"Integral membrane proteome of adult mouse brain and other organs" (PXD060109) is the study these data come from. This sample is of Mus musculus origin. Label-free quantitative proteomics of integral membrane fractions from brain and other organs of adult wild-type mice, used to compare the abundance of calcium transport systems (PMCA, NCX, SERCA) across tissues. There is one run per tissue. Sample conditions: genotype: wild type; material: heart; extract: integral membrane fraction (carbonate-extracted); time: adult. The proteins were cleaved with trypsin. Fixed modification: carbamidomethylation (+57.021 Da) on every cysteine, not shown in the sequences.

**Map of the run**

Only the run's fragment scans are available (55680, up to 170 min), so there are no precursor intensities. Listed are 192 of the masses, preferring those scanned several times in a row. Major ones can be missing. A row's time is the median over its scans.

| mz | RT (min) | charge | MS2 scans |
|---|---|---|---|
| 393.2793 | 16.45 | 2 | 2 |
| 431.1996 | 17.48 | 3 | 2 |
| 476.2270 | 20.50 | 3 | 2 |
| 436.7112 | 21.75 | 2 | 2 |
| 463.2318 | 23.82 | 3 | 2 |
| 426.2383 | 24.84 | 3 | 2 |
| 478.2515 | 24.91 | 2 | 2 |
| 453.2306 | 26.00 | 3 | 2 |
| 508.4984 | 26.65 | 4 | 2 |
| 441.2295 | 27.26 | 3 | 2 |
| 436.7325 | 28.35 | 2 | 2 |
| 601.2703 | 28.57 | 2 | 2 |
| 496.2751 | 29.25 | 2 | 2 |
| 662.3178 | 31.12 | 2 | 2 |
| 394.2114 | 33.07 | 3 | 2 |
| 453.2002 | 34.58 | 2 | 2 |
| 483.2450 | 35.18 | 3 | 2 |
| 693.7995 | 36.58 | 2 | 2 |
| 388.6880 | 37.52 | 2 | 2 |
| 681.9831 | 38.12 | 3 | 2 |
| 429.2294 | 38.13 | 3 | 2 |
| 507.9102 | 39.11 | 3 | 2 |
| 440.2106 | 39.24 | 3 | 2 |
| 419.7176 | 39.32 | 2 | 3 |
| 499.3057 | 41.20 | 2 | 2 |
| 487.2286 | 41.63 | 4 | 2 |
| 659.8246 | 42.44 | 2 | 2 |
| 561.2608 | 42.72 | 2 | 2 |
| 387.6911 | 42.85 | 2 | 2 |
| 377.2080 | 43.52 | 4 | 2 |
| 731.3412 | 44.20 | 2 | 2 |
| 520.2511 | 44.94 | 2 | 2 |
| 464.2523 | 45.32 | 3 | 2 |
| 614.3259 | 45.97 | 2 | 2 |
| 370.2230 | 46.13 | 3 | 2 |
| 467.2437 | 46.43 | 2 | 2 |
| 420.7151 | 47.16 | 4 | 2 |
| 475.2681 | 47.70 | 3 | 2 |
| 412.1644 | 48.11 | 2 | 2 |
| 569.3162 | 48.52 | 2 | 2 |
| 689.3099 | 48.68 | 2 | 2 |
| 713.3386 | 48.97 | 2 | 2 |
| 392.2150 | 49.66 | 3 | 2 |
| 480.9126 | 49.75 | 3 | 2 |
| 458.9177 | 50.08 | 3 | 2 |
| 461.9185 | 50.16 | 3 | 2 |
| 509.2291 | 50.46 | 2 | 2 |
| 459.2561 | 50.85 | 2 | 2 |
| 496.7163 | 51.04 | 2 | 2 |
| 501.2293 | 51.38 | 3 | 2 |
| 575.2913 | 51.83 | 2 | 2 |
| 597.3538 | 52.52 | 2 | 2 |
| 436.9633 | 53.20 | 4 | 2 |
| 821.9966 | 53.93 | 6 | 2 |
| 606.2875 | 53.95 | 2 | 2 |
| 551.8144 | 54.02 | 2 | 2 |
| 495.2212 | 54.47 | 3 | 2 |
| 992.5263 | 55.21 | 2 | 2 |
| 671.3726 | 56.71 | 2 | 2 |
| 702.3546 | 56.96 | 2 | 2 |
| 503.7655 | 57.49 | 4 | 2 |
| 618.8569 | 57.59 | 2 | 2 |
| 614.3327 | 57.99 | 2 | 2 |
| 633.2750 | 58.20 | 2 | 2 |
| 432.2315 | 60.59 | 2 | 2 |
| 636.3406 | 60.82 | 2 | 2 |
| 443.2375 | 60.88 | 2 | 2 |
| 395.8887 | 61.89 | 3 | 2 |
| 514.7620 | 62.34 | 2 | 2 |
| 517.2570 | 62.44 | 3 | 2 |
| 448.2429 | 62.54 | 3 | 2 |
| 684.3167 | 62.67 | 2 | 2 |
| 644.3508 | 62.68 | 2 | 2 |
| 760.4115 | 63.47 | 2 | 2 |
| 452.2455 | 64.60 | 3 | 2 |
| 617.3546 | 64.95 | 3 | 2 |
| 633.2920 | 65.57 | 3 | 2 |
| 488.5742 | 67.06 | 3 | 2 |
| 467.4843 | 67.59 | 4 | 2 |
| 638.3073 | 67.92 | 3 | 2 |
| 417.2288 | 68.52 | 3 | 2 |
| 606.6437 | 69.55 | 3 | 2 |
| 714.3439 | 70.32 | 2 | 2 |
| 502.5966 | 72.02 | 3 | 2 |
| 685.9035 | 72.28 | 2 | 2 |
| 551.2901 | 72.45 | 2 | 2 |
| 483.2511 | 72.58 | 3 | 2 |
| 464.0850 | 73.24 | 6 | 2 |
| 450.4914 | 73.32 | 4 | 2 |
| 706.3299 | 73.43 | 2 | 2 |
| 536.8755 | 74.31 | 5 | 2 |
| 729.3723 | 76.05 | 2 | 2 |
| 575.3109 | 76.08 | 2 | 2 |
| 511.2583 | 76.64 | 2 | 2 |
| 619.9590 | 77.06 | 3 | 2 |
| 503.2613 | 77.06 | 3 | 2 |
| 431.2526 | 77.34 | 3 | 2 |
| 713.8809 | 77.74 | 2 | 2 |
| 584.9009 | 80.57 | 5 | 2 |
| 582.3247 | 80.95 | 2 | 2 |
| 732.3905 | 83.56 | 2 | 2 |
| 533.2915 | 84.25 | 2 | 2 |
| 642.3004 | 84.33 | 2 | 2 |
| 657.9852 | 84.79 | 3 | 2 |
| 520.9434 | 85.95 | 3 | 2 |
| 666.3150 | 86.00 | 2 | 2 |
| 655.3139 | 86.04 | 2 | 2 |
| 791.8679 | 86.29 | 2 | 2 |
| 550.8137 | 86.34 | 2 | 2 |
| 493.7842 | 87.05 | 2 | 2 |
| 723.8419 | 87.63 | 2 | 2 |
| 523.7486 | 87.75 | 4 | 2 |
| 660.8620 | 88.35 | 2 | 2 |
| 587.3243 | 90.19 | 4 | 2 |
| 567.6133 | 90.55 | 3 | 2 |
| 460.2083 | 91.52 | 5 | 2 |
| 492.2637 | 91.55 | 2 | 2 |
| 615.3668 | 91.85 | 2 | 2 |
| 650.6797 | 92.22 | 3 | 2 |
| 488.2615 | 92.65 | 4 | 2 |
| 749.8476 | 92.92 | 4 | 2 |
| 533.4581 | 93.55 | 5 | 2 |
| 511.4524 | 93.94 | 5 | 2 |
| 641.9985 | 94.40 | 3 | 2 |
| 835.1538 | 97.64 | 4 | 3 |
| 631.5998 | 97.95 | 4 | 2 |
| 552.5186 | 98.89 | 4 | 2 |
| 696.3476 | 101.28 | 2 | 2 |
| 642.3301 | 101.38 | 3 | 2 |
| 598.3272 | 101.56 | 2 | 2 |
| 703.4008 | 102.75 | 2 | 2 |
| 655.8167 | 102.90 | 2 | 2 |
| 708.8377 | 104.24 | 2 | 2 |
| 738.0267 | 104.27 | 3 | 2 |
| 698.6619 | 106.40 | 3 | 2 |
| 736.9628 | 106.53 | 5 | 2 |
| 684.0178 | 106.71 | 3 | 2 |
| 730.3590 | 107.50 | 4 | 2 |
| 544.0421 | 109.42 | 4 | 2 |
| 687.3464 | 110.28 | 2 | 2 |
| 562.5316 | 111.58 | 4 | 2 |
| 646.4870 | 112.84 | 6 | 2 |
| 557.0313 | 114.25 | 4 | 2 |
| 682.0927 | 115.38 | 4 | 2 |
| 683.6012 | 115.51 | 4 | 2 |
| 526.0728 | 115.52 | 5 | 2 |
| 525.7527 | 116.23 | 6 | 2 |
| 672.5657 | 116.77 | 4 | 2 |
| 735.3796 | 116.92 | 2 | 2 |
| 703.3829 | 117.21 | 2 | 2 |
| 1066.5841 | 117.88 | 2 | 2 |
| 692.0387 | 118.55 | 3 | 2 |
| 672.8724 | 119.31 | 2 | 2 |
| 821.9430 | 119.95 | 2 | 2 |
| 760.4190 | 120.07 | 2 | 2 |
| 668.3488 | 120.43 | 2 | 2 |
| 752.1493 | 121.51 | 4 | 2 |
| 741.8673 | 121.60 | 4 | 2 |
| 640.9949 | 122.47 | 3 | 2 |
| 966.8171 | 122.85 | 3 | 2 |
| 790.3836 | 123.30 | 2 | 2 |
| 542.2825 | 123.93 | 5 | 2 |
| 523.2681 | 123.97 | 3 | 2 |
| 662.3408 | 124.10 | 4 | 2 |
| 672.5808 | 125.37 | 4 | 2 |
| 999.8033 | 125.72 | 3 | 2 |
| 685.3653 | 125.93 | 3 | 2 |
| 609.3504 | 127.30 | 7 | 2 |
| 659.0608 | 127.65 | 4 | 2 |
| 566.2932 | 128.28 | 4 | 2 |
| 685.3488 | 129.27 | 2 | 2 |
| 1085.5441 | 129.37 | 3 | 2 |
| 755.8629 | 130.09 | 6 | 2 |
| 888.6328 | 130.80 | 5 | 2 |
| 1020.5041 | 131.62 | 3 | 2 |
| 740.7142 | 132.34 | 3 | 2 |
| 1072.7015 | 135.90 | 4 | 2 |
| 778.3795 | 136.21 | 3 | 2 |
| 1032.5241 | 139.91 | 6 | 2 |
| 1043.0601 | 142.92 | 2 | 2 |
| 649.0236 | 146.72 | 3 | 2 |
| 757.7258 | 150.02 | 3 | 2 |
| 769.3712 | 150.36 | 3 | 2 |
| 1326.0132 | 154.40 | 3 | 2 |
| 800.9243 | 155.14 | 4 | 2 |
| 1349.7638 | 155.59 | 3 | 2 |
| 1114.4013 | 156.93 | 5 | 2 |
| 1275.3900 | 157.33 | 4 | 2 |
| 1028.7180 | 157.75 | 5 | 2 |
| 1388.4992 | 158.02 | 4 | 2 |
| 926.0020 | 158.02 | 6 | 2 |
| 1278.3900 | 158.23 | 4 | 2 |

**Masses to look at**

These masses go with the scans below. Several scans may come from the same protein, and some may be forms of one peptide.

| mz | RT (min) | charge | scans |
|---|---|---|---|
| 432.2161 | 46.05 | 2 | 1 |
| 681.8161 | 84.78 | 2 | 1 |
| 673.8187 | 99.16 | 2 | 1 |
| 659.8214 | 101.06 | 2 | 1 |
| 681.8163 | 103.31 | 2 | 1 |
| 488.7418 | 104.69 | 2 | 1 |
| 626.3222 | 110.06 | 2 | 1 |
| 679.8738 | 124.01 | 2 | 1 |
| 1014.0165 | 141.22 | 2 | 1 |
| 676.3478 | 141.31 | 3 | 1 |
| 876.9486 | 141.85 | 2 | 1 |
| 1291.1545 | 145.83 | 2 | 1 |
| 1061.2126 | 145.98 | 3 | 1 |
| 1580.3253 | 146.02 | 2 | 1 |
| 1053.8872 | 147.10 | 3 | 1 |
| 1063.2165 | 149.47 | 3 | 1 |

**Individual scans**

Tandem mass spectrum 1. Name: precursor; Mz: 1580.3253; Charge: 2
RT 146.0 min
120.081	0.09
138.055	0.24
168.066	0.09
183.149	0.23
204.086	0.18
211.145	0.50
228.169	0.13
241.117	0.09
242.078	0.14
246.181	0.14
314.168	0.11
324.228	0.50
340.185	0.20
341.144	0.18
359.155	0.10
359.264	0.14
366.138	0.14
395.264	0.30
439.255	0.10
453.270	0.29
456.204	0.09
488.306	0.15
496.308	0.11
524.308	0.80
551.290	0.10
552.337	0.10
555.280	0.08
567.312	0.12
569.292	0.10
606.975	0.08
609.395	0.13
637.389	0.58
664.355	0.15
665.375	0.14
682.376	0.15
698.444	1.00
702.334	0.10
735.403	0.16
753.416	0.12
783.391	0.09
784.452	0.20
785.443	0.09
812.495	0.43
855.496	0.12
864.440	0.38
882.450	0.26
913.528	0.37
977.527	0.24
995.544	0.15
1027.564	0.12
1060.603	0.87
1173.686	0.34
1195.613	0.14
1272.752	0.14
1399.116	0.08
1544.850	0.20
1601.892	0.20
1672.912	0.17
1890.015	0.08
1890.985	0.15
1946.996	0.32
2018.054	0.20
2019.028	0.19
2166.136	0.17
First choice: DGSVPLLAEIFAGGCAGGSQVIFTNPLEIVK
Estimated confidence: 99%
From: Electrogenic aspartate/glutamate antiporter SLC25A13, mitochondrial (Slc25a13, Q9QXX4)
Fragment assignments: 120.081 (F immonium), 183.149 (int PL-CO), 211.145 (int PL), 228.169 (y2-H2O), 242.078 (b3-H2O), 246.181 (y2), 314.168 (int LAE), 324.228 (int PLL), 340.185 (int PLE), 341.144 (b4-H2O), 359.155 (b4), 359.264 (y3), 395.264 (int PLLA), 453.270 (int PLEI), 456.204 (b5), 488.306 (y4), 524.308 (int PLLAE), 551.290 (b6-H2O), 552.337 (int PLEIV), 569.292 (b6), 637.389 (int PLLAEI), 664.355 (b7-H2O), 682.376 (b7), 698.444 (y6), 735.403 (b8-H2O), 753.416 (b8), 812.495 (y7), 864.440 (b9-H2O), 882.450 (b9), 913.528 (y8), 977.527 (b10-H2O), 995.544 (b10), 1060.603 (y9), 1173.686 (y10), 1195.613 (b12-H2O), 1272.752 (y11), 1544.850 (y14), 1601.892 (y15), 1672.912 (y16), 1946.996 (y19), 2018.054 (y20)

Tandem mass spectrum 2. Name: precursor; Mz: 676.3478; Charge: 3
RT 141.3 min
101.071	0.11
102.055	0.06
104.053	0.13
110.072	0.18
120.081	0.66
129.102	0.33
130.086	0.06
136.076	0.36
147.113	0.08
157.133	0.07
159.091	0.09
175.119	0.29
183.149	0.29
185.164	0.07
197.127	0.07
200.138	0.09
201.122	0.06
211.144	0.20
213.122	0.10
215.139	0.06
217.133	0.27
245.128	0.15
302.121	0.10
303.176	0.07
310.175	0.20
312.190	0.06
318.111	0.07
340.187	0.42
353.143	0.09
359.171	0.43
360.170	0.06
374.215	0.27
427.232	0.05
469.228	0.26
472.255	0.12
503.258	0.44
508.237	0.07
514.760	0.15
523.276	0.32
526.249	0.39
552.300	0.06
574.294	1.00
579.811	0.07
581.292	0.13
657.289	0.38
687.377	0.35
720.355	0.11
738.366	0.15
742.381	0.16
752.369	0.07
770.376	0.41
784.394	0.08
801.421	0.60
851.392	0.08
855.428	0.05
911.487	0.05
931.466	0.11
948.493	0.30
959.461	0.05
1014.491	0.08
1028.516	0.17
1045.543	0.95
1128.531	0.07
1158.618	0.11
First choice: [+27.9949]-IAPLEEGMLPFNLAEAQR
Estimated confidence: 85%
Alternative assignments: other (15%)
From: Electrogenic aspartate/glutamate antiporter SLC25A13, mitochondrial (Slc25a13, Q9QXX4)
Fragment assignments: 101.071 (Q immonium), 102.055 (E immonium), 104.053 (M immonium), 120.081 (F immonium), 175.119 (y1), 183.149 (int PL-CO), 211.144 (int PL), 213.122 (b2), 217.133 (int PF-CO), 245.128 (int PF), 303.176 (y2), 310.175 (b3), 318.111 (int EGM), 340.187 (int PLE), 359.171 (int PFN), 374.215 (y3), 469.228 (int PLEE), 472.255 (int LPFN), 503.258 (y4), 514.760 (y9-NH3^2), 523.276 (y9^2), 526.249 (int PLEEG), 552.300 (b5), 574.294 (y5), 579.811 (y10^2), 657.289 (int PLEEGM), 687.377 (y6), 720.355 (b7-H2O), 738.366 (b7), 784.394 (y7-NH3), 801.421 (y7), 851.392 (b8-H2O), 931.466 (y8-NH3), 948.493 (y8), 1028.516 (y9-NH3), 1045.543 (y9), 1158.618 (y10)

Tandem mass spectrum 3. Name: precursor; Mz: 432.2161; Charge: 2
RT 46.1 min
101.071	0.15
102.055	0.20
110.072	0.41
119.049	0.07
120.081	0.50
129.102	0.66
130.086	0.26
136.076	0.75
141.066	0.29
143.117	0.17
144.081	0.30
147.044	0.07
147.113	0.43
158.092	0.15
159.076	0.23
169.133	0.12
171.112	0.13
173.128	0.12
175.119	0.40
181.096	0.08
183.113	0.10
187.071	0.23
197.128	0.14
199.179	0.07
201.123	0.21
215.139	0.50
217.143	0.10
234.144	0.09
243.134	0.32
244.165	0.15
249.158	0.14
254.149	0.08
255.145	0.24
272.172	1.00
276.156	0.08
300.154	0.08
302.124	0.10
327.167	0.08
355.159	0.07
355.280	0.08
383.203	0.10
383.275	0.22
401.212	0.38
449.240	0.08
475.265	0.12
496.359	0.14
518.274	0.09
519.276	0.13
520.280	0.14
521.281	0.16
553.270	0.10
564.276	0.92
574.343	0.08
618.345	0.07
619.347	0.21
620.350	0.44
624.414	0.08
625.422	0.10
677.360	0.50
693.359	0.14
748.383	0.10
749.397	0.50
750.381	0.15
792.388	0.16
First choice: ADLYEPR
Estimated confidence: 99%
From: Electrogenic aspartate/glutamate antiporter SLC25A13, mitochondrial (Slc25a13, Q9QXX4)
Fragment assignments: 102.055 (E immonium), 136.076 (Y immonium), 158.092 (y1-NH3), 159.076 (a2), 175.119 (y1), 187.071 (b2), 255.145 (y2-NH3), 272.172 (y2), 300.154 (b3), 383.203 (y3-H2O), 401.212 (y3), 564.276 (y4), 677.360 (y5), 792.388 (y6)

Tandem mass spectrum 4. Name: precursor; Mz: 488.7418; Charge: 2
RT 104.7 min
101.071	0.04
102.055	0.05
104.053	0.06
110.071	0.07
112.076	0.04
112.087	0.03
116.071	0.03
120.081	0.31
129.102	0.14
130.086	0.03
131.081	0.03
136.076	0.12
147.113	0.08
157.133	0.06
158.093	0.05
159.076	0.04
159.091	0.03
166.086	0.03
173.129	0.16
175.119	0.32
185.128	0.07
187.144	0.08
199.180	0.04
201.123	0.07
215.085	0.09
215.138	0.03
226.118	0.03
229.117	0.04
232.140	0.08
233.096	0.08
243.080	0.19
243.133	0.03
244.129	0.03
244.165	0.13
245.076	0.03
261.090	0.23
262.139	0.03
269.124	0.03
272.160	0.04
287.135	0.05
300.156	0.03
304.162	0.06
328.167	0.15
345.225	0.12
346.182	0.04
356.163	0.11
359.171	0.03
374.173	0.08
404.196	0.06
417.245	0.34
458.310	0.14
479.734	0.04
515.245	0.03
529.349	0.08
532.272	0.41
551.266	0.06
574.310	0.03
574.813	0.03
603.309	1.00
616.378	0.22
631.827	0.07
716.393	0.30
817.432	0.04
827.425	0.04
First choice: [+27.9949]-MTLADIER
Estimated confidence: 75%
Alternative assignments: MT[+27.9949]LADIER (10%)
Localization is not certain.
From: Electrogenic aspartate/glutamate antiporter SLC25A13, mitochondrial (Slc25a13, Q9QXX4)
Fragment assignments for the leading candidate: 102.055 (E immonium), 104.053 (M immonium), 112.087 (R-NH3 immonium), 157.133 (int LA-CO), 158.093 (y1-NH3), 175.119 (y1), 185.128 (int LA), 187.144 (int TL-CO), 201.123 (int DI-CO), 215.138 (int TL), 229.117 (int DI), 233.096 (a2), 243.080 (b2-H2O), 243.133 (int IE), 261.090 (b2), 287.135 (y2-NH3), 300.156 (int LAD), 304.162 (y2), 346.182 (a3), 356.163 (b3-H2O), 374.173 (b3), 417.245 (y3), 479.734 (precursor-H2O^2), 515.245 (y4-NH3), 532.272 (y4), 603.309 (y5), 716.393 (y6)

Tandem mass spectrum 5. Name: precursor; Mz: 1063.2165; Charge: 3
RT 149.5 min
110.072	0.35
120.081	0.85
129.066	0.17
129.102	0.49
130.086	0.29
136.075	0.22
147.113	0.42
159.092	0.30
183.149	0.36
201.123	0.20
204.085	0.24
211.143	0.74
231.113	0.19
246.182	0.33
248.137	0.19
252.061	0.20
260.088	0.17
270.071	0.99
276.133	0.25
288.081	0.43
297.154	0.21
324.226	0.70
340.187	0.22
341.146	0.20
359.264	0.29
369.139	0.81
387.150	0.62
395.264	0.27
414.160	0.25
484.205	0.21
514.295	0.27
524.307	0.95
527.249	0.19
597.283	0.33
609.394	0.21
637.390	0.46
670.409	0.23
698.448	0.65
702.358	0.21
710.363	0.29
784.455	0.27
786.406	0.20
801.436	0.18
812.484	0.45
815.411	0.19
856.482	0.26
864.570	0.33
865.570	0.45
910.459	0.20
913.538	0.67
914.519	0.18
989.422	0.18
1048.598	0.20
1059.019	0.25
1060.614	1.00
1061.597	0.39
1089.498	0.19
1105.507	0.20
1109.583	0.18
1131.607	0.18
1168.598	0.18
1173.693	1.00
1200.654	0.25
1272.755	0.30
Compared with scan 1, the neutral mass is about 27.99 Da heavier. Recurring here: that scan's y2, y3, y6, y7, y8, y9, y10 and y11. Moved by the same mass: scan 1's b4 to 387.150, b5 to 484.205, b6 to 597.283, b7 to 710.363, b9 to 910.459.
First choice: [+27.9949]-DGSVPLLAEIFAGGCAGGSQVIFTNPLEIVK
Estimated confidence: 65%
Alternative assignments: DGS[+27.9949]VPLLAEIFAGGCAGGSQVIFTNPLEIVK (25%); other (10%)
Localization is not certain.
From: Electrogenic aspartate/glutamate antiporter SLC25A13, mitochondrial (Slc25a13, Q9QXX4)
Fragment assignments for the leading candidate: 120.081 (F immonium), 129.066 (int AG), 129.102 (y1-H2O), 130.086 (y1-NH3), 147.113 (y1), 183.149 (int PL-CO), 211.143 (int PL), 246.182 (y2), 260.088 (a3), 270.071 (b3-H2O), 276.133 (int FAG), 288.081 (b3), 324.226 (int PLL), 340.187 (int PLE), 359.264 (y3), 369.139 (b4-H2O), 387.150 (b4), 395.264 (int PLLA), 484.205 (b5), 524.307 (int PLLAE), 597.283 (b6), 637.390 (int PLLAEI), 698.448 (y6), 710.363 (b7), 801.436 (y15^2), 812.484 (y7), 910.459 (b9), 913.538 (y8), 1060.614 (y9), 1173.693 (y10), 1272.755 (y11)

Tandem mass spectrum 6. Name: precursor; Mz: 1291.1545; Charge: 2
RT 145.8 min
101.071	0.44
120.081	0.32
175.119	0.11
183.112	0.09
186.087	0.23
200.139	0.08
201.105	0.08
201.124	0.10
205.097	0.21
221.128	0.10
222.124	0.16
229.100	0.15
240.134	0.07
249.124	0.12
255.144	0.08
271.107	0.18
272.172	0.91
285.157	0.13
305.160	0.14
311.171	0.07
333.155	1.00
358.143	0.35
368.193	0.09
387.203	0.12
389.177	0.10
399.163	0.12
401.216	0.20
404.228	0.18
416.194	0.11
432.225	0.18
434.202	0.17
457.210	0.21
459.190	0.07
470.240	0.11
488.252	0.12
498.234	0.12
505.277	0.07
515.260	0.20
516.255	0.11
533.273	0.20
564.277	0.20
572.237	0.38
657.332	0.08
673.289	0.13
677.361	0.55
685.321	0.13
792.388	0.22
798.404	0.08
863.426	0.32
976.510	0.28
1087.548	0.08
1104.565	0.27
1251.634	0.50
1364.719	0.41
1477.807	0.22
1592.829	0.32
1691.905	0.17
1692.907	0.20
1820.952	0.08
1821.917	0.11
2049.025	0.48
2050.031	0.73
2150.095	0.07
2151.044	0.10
Compared with scan 3, the neutral mass is about 1717.88 Da heavier. The peaks in common include that scan's y1, y2, y3, y4, y5 and y6.
First choice: FGQVTPMEVDILFQLADLYEPR
Estimated confidence: 99%
From: Electrogenic aspartate/glutamate antiporter SLC25A13, mitochondrial (Slc25a13, Q9QXX4)
Fragment assignments: 101.071 (Q immonium), 120.081 (F immonium), 175.119 (y1), 183.112 (int VT-H2O), 186.087 (int GQ), 201.105 (int PM-CO), 201.124 (int VT), 205.097 (b2), 229.100 (int PM), 255.144 (y2-NH3), 272.172 (y2), 285.157 (int GQV), 305.160 (a3), 333.155 (b3), 358.143 (int PME), 401.216 (y3), 404.228 (a4), 432.225 (b4), 457.210 (int PMEV), 459.190 (int TPME), 505.277 (a5), 515.260 (b5-H2O), 533.273 (b5), 564.277 (y4), 572.237 (int PMEVD), 677.361 (y5), 685.321 (int PMEVDI), 792.388 (y6), 863.426 (y7), 976.510 (y8), 1087.548 (y9-NH3), 1104.565 (y9), 1251.634 (y10), 1364.719 (y11), 1477.807 (y12), 1592.829 (y13), 1691.905 (y14), 1692.907 (y14 iso1), 1820.952 (y15), 2049.025 (y17), 2050.031 (y17 iso1), 2150.095 (y18)

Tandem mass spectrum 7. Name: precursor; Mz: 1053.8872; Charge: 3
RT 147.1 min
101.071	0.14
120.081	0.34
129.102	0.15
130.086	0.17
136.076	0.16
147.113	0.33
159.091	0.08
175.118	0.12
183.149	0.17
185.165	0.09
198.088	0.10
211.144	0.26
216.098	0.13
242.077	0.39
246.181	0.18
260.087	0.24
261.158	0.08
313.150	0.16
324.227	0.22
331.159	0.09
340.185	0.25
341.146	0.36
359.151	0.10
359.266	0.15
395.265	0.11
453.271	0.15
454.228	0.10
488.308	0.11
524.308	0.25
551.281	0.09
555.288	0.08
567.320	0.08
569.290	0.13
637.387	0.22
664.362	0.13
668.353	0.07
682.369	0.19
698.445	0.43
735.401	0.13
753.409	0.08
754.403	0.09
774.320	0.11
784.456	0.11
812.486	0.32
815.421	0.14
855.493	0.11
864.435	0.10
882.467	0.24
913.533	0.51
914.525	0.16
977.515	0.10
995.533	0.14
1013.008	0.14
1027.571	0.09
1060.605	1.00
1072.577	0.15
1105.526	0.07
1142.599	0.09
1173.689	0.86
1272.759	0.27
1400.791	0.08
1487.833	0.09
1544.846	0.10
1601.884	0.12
Same neutral mass as scan 1, at another charge. Shared peaks include scan 1's y6, y7, y8, y9, y10, y11, y14 and y15.
First choice: DGSVPLLAEIFAGGCAGGSQVIFTNPLEIVK
Estimated confidence: 99%
From: Electrogenic aspartate/glutamate antiporter SLC25A13, mitochondrial (Slc25a13, Q9QXX4)
Fragment assignments: 101.071 (Q immonium), 120.081 (F immonium), 129.102 (y1-H2O), 130.086 (y1-NH3), 147.113 (y1), 183.149 (int PL-CO), 198.088 (int SQ-H2O), 211.144 (int PL), 216.098 (int SQ), 242.077 (b3-H2O), 246.181 (y2), 260.087 (b3), 261.158 (int IF), 313.150 (int TNP), 324.227 (int PLL), 331.159 (a4), 340.185 (int PLE), 341.146 (b4-H2O), 359.151 (b4), 359.266 (y3), 395.265 (int PLLA), 453.271 (int PLEI), 454.228 (int NPLE), 488.308 (y4), 524.308 (int PLLAE), 551.281 (b6-H2O), 569.290 (b6), 637.387 (int PLLAEI), 664.362 (b7-H2O), 682.369 (b7), 698.445 (y6), 735.401 (b8-H2O), 753.409 (b8), 812.486 (y7), 864.435 (b9-H2O), 882.467 (b9), 913.533 (y8), 977.515 (b10-H2O), 995.533 (b10), 1060.605 (y9), 1142.599 (b11), 1173.689 (y10), 1272.759 (y11), 1400.791 (y12), 1487.833 (y13), 1544.846 (y14), 1601.884 (y15)

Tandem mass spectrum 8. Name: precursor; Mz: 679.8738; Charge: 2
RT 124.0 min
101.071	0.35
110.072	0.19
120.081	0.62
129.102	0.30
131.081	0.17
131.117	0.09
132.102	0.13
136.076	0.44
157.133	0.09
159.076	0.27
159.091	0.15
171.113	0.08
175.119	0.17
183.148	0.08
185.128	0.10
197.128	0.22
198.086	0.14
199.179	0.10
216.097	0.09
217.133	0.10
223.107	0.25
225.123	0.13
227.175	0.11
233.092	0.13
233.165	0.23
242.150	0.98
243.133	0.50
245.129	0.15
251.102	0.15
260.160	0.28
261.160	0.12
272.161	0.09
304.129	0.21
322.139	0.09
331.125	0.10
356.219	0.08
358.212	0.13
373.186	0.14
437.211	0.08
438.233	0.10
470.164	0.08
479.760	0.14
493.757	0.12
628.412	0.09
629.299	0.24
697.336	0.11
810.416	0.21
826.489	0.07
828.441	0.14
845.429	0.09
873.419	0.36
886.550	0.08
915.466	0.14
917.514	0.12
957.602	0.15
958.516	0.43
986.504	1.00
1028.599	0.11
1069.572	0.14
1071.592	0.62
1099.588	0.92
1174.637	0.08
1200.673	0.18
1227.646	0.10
First choice: ASGDAARPFLLQL
Estimated confidence: 99%
From: Electrogenic aspartate/glutamate antiporter SLC25A13, mitochondrial (Slc25a13, Q9QXX4)
Fragment assignments: 101.071 (Q immonium), 120.081 (F immonium), 131.081 (a2), 132.102 (y1), 159.076 (b2), 198.086 (b3-H2O), 199.179 (int LL-CO), 216.097 (b3), 217.133 (int PF-CO), 227.175 (int LL), 233.165 (int FL-CO), 242.150 (y2-H2O), 243.133 (y2-NH3), 245.129 (int PF), 260.160 (y2), 261.160 (int FL), 331.125 (b4), 356.219 (y3-NH3), 358.212 (int PFL), 437.211 (b9^2), 493.757 (b10^2), 629.299 (b7), 845.429 (a9), 873.419 (b9), 886.550 (y7), 986.504 (b10), 1071.592 (a11), 1099.588 (b11), 1200.673 (y11), 1227.646 (b12)

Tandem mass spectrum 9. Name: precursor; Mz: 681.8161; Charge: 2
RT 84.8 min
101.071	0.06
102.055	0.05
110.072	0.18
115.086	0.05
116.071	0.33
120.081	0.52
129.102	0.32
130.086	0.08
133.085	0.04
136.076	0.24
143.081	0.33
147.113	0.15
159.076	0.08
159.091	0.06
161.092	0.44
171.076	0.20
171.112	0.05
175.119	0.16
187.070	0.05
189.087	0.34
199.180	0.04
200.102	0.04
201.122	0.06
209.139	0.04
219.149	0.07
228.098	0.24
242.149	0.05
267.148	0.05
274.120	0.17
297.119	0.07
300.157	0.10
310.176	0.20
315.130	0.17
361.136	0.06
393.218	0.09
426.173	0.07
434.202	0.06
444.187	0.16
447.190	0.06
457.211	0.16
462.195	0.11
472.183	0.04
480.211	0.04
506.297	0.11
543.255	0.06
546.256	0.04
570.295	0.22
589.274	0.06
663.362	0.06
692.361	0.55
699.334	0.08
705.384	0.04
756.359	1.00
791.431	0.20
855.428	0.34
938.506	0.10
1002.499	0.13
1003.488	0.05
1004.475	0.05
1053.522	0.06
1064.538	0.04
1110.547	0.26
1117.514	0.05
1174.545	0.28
First choice: STGS[+27.9949]FVGELM[+15.9949]YK
Estimated confidence: 90%
From: Electrogenic aspartate/glutamate antiporter SLC25A13, mitochondrial (Slc25a13, Q9QXX4)
Fragment assignments: 102.055 (E immonium), 120.081 (F immonium), 129.102 (y1-H2O), 130.086 (y1-NH3), 136.076 (Y immonium), 147.113 (y1), 159.076 (int TG), 161.092 (a2), 171.076 (b2-H2O), 187.070 (int GE), 189.087 (b2), 228.098 (b3-H2O), 300.157 (int GEL), 310.176 (y2), 361.136 (b4), 447.190 (int GELM[+15.9949]), 457.211 (y3), 506.297 (y4-CH4SO), 570.295 (y4), 692.361 (y6-CH4SO), 699.334 (y5), 756.359 (y6), 791.431 (y7-CH4SO), 855.428 (y7), 1002.499 (y8), 1053.522 (y9-CH4SO), 1110.547 (y10-CH4SO), 1117.514 (y9), 1174.545 (y10)

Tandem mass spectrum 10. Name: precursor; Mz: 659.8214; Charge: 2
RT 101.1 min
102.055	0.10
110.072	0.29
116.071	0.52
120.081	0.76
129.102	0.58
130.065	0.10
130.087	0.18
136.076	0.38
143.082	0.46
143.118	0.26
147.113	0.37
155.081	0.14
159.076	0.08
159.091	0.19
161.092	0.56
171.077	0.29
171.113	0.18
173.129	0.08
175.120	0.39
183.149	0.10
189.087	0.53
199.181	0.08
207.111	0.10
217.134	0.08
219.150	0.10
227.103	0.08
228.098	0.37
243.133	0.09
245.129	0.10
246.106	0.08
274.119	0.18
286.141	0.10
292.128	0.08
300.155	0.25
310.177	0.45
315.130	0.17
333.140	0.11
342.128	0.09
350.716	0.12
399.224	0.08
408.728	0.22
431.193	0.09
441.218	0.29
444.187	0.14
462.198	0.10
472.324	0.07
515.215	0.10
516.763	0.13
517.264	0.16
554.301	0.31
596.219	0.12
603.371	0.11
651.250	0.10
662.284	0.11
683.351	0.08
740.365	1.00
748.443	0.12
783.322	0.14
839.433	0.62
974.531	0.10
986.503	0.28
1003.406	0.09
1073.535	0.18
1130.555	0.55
Against scan 9, this peptide measures about 43.99 Da lighter. Shared peaks include scan 9's b2, y1 and y2. Moved by the same mass: scan 9's y9 to 1073.535, y10 to 1130.555.
First choice: STGSFVGELMYK
Estimated confidence: 99%
From: Electrogenic aspartate/glutamate antiporter SLC25A13, mitochondrial (Slc25a13, Q9QXX4)
Fragment assignments: 102.055 (E immonium), 120.081 (F immonium), 129.102 (y1-H2O), 130.087 (y1-NH3), 136.076 (Y immonium), 147.113 (y1), 159.076 (int TG), 161.092 (a2), 171.077 (b2-H2O), 189.087 (b2), 228.098 (b3-H2O), 243.133 (int EL), 246.106 (b3), 274.119 (int GSF-H2O), 286.141 (int VGE), 292.128 (int GSF), 300.155 (int GEL), 310.177 (y2), 315.130 (b4-H2O), 333.140 (b4), 399.224 (int VGEL), 431.193 (int GELM), 441.218 (y3), 462.198 (b5-H2O), 554.301 (y4), 740.365 (y6), 839.433 (y7), 986.503 (y8), 1073.535 (y9), 1130.555 (y10)

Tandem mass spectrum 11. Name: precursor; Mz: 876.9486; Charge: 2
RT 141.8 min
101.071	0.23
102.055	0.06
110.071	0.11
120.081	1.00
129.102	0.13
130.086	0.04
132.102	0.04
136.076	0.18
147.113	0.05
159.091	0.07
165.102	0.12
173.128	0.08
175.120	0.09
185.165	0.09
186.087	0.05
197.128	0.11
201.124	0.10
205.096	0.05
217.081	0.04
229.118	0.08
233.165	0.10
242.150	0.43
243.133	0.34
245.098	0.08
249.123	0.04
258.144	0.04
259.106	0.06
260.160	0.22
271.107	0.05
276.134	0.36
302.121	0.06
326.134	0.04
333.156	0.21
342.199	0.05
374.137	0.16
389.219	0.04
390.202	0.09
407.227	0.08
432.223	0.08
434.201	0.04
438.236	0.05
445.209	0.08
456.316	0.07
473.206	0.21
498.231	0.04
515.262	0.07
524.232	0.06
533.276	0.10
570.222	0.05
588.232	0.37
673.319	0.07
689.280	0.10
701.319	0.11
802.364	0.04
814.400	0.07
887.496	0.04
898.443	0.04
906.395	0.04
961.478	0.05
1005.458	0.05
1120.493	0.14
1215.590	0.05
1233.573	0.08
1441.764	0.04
Relative to scan 6, the neutral mass is about 828.41 Da lighter. Shared peaks include scan 6's b2, b3, b4 and b5.
First choice: FGQVTPM[+15.9949]EVDILFQL
Estimated confidence: 90%
Alternative assignments: FGQVTP[+15.9949]MEVDILFQL (10%)
Localization is not certain.
From: Electrogenic aspartate/glutamate antiporter SLC25A13, mitochondrial (Slc25a13, Q9QXX4)
Fragment assignments for the leading candidate: 101.071 (Q immonium), 102.055 (E immonium), 120.081 (F immonium), 132.102 (y1), 205.096 (b2), 242.150 (y2-H2O), 243.133 (y2-NH3), 260.160 (y2), 333.156 (b3), 342.199 (int DIL), 374.137 (int PM[+15.9949]E), 389.219 (y3-H2O), 390.202 (y3-NH3), 407.227 (y3), 432.223 (b4), 445.209 (int VTPM[+15.9949]), 473.206 (int PM[+15.9949]EV), 515.262 (b5-H2O), 533.276 (b5), 588.232 (int PM[+15.9949]EVD), 701.319 (int PM[+15.9949]EVDI), 906.395 (b8), 1005.458 (b9), 1120.493 (b10), 1233.573 (b11)

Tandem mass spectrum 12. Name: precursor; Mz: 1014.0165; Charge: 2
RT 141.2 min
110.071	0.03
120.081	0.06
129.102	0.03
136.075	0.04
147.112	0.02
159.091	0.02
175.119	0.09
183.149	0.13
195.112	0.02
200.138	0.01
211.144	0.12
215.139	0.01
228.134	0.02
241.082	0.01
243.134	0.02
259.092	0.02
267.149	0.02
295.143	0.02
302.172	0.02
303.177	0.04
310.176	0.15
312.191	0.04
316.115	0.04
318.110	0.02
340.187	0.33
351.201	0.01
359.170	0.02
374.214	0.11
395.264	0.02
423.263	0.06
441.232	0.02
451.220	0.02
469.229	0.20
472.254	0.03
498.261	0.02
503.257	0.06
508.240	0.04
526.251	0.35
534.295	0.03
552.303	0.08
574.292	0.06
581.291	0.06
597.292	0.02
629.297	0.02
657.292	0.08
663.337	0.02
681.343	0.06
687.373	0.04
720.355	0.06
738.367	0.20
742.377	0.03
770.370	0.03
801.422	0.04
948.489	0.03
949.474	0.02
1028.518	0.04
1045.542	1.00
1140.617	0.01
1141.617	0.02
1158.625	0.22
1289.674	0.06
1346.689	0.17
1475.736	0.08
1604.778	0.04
The same neutral mass as scan 2, in a different charge state and at about the same time. The peaks in common include scan 2's y3, y4, y5, y6, y7, y8, y9 and y10.
First choice: [+27.9949]-IAPLEEGMLPFNLAEAQR
Estimated confidence: 85%
Alternative assignments: other (15%)
From: Electrogenic aspartate/glutamate antiporter SLC25A13, mitochondrial (Slc25a13, Q9QXX4)
Fragment assignments: 120.081 (F immonium), 175.119 (y1), 183.149 (int PL-CO), 195.112 (b2-H2O), 200.138 (int NL-CO), 211.144 (int PL), 215.139 (int LE-CO), 228.134 (int NL), 241.082 (int EE-H2O), 243.134 (int LE), 259.092 (int EE), 303.177 (y2), 310.176 (b3), 316.115 (int EEG), 318.110 (int EGM), 340.187 (int PLE), 359.170 (int PFN), 374.214 (y3), 395.264 (a4), 423.263 (b4), 469.229 (int PLEE), 472.254 (int LPFN), 503.257 (y4), 526.251 (int PLEEG), 534.295 (b5-H2O), 552.303 (b5), 574.292 (y5), 657.292 (int PLEEGM), 663.337 (b6-H2O), 681.343 (b6), 687.373 (y6), 720.355 (b7-H2O), 738.367 (b7), 801.422 (y7), 948.489 (y8), 1028.518 (y9-NH3), 1045.542 (y9), 1140.617 (y10-H2O), 1141.617 (y10-H2O iso1), 1158.625 (y10), 1289.674 (y11), 1346.689 (y12), 1475.736 (y13), 1604.778 (y14)

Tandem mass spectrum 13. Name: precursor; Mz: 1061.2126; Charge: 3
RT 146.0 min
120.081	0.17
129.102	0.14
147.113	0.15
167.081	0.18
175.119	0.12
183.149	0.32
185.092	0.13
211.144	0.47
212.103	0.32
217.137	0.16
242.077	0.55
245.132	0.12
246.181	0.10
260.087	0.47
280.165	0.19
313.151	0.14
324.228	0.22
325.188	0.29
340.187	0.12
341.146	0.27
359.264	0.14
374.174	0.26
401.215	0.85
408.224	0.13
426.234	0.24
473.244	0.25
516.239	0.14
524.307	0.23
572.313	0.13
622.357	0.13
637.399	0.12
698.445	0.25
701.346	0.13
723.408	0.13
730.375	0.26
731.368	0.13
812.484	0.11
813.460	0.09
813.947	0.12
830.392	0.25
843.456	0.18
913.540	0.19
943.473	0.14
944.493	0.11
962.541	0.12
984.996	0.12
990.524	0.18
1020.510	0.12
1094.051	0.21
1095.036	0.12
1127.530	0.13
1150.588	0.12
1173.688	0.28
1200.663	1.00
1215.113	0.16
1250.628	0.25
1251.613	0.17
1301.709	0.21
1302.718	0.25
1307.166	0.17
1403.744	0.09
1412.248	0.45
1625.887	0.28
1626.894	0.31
First choice: unknown

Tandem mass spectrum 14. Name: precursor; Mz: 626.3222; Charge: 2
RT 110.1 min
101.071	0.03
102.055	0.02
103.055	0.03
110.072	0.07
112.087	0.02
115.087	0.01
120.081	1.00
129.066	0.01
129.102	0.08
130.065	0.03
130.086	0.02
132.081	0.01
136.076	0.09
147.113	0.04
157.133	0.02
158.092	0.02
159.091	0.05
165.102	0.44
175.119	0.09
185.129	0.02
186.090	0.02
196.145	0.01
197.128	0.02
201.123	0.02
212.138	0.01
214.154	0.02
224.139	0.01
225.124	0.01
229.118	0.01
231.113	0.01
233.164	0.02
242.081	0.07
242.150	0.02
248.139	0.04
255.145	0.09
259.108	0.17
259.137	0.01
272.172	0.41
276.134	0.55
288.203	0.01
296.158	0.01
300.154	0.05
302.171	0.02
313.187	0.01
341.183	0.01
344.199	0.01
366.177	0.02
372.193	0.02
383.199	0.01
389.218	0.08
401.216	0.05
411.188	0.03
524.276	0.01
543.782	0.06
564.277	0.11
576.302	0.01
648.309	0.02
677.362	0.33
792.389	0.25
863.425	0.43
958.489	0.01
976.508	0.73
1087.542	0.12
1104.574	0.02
Compared with scan 3, the neutral mass is about 388.21 Da heavier. Shared peaks include that scan's y1, y2, y3, y4, y5 and y6.
First choice: FQLADLYEPR
Estimated confidence: 99%
From: Electrogenic aspartate/glutamate antiporter SLC25A13, mitochondrial (Slc25a13, Q9QXX4)
Fragment assignments: 101.071 (Q immonium), 102.055 (E immonium), 112.087 (R-NH3 immonium), 120.081 (F immonium), 136.076 (Y immonium), 157.133 (int LA-CO), 158.092 (y1-NH3), 175.119 (y1), 185.129 (int LA), 201.123 (int DL-CO), 214.154 (int QL-CO), 229.118 (int DL), 242.150 (int QL), 248.139 (a2), 255.145 (y2-NH3), 259.108 (b2-NH3), 272.172 (y2), 276.134 (b2), 300.154 (int LAD), 313.187 (int QLA), 372.193 (b3-NH3), 383.199 (y3-H2O), 389.218 (b3), 401.216 (y3), 543.782 (y9-H2O^2), 564.277 (y4), 677.362 (y5), 792.389 (y6), 863.425 (y7), 976.508 (y8), 1087.542 (y9-NH3), 1104.574 (y9)

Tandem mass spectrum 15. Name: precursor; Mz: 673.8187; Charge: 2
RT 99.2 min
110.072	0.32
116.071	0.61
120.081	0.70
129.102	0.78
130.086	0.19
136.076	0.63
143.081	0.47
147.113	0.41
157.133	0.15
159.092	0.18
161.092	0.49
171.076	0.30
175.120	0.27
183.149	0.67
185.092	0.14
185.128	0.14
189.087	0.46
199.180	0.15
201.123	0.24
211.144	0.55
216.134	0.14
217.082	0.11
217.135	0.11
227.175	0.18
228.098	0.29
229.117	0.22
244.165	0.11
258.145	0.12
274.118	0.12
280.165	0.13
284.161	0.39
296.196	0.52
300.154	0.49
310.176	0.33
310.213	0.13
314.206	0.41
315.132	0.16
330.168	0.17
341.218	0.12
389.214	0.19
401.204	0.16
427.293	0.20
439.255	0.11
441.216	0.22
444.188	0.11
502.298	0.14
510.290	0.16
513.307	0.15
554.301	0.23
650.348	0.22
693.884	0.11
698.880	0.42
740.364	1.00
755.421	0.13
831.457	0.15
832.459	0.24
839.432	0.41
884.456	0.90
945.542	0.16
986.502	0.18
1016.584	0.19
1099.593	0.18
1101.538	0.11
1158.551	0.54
Against scan 9, the neutral mass is about 15.99 Da lighter. Recurring here: that scan's b2, y1 and y2. Shifted by that mass: that scan's y3 to 441.216, y4 to 554.301, y6 to 740.364, y7 to 839.432, y8 to 986.502.
First choice: STGS[+27.9949]FVGELMYK
Estimated confidence: 90%
From: Electrogenic aspartate/glutamate antiporter SLC25A13, mitochondrial (Slc25a13, Q9QXX4)
Fragment assignments: 120.081 (F immonium), 129.102 (y1-H2O), 130.086 (y1-NH3), 136.076 (Y immonium), 147.113 (y1), 161.092 (a2), 171.076 (b2-H2O), 189.087 (b2), 228.098 (b3-H2O), 300.154 (int GEL), 310.176 (y2), 441.216 (y3), 554.301 (y4), 740.364 (y6), 839.432 (y7), 986.502 (y8), 1101.538 (y9), 1158.551 (y10)

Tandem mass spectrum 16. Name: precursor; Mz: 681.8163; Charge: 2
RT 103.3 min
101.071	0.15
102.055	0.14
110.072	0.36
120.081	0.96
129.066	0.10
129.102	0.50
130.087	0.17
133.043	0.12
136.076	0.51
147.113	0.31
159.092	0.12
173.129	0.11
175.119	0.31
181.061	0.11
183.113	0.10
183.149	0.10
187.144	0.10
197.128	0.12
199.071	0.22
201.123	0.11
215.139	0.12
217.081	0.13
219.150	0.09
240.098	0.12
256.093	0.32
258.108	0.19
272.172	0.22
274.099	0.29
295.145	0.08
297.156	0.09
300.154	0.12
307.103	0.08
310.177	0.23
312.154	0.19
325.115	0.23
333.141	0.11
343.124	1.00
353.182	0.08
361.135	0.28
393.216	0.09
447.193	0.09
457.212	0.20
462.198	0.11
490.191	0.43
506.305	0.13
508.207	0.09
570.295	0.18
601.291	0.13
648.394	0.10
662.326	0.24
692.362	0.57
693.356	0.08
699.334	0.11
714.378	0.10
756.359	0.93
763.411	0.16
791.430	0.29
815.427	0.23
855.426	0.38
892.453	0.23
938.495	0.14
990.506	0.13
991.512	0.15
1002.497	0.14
The same precursor as scan 9, but 19 min later. A modification may sit on another residue here, which would move the fragments between the two sites. Recurring here: that scan's y1, y2, y3, y4, y5, y6, y7 and y8.
First choice: [+27.9949]-STGSFVGELM[+15.9949]YK
Estimated confidence: 85%
Alternative assignments: other (15%)
From: Electrogenic aspartate/glutamate antiporter SLC25A13, mitochondrial (Slc25a13, Q9QXX4)
Fragment assignments: 102.055 (E immonium), 120.081 (F immonium), 129.102 (y1-H2O), 130.087 (y1-NH3), 136.076 (Y immonium), 147.113 (y1), 199.071 (b2-H2O), 217.081 (b2), 256.093 (b3-H2O), 300.154 (int GEL), 310.177 (y2), 333.141 (a4), 343.124 (b4-H2O), 361.135 (b4), 447.193 (int GELM[+15.9949]), 457.212 (y3), 490.191 (b5-H2O), 508.207 (b5), 570.295 (y4), 692.362 (y6-CH4SO), 699.334 (y5), 756.359 (y6), 791.430 (y7-CH4SO), 855.426 (y7), 938.495 (y8-CH4SO), 1002.497 (y8)

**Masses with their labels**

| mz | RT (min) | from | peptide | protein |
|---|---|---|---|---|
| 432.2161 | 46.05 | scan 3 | ADLYEPR | Slc25a13 |
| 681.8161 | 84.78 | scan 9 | STGS[+27.9949]FVGELM[+15.9949]YK | Slc25a13 |
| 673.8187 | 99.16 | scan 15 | STGS[+27.9949]FVGELMYK | Slc25a13 |
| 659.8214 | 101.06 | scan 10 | STGSFVGELMYK | Slc25a13 |
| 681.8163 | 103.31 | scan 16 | [+27.9949]-STGSFVGELM[+15.9949]YK | Slc25a13 |
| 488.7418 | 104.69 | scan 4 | [+27.9949]-MTLADIER (site uncertain) | Slc25a13 |
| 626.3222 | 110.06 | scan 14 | FQLADLYEPR | Slc25a13 |
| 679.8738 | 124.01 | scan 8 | ASGDAARPFLLQL | Slc25a13 |
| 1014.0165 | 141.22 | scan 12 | [+27.9949]-IAPLEEGMLPFNLAEAQR | Slc25a13 |
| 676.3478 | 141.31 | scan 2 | [+27.9949]-IAPLEEGMLPFNLAEAQR | Slc25a13 |
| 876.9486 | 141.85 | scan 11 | FGQVTPM[+15.9949]EVDILFQL (site uncertain) | Slc25a13 |
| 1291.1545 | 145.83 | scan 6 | FGQVTPMEVDILFQLADLYEPR | Slc25a13 |
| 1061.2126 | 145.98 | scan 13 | no label | - |
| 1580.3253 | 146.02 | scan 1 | DGSVPLLAEIFAGGCAGGSQVIFTNPLEIVK | Slc25a13 |
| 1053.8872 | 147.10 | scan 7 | DGSVPLLAEIFAGGCAGGSQVIFTNPLEIVK | Slc25a13 |
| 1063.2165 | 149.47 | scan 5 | [+27.9949]-DGSVPLLAEIFAGGCAGGSQVIFTNPLEIVK (site uncertain) | Slc25a13 |

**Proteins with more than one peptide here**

- Scans 1, 2, 3, 4, 5, 6, 7, 8, 9, 10, 11, 12, 14, 15 and 16: 9 peptides of Electrogenic aspartate/glutamate antiporter SLC25A13, mitochondrial (Slc25a13, Q9QXX4). These scans cover residues 261-282, 285-310, 314-326, 362-373 and 424-454 of its 676 residues.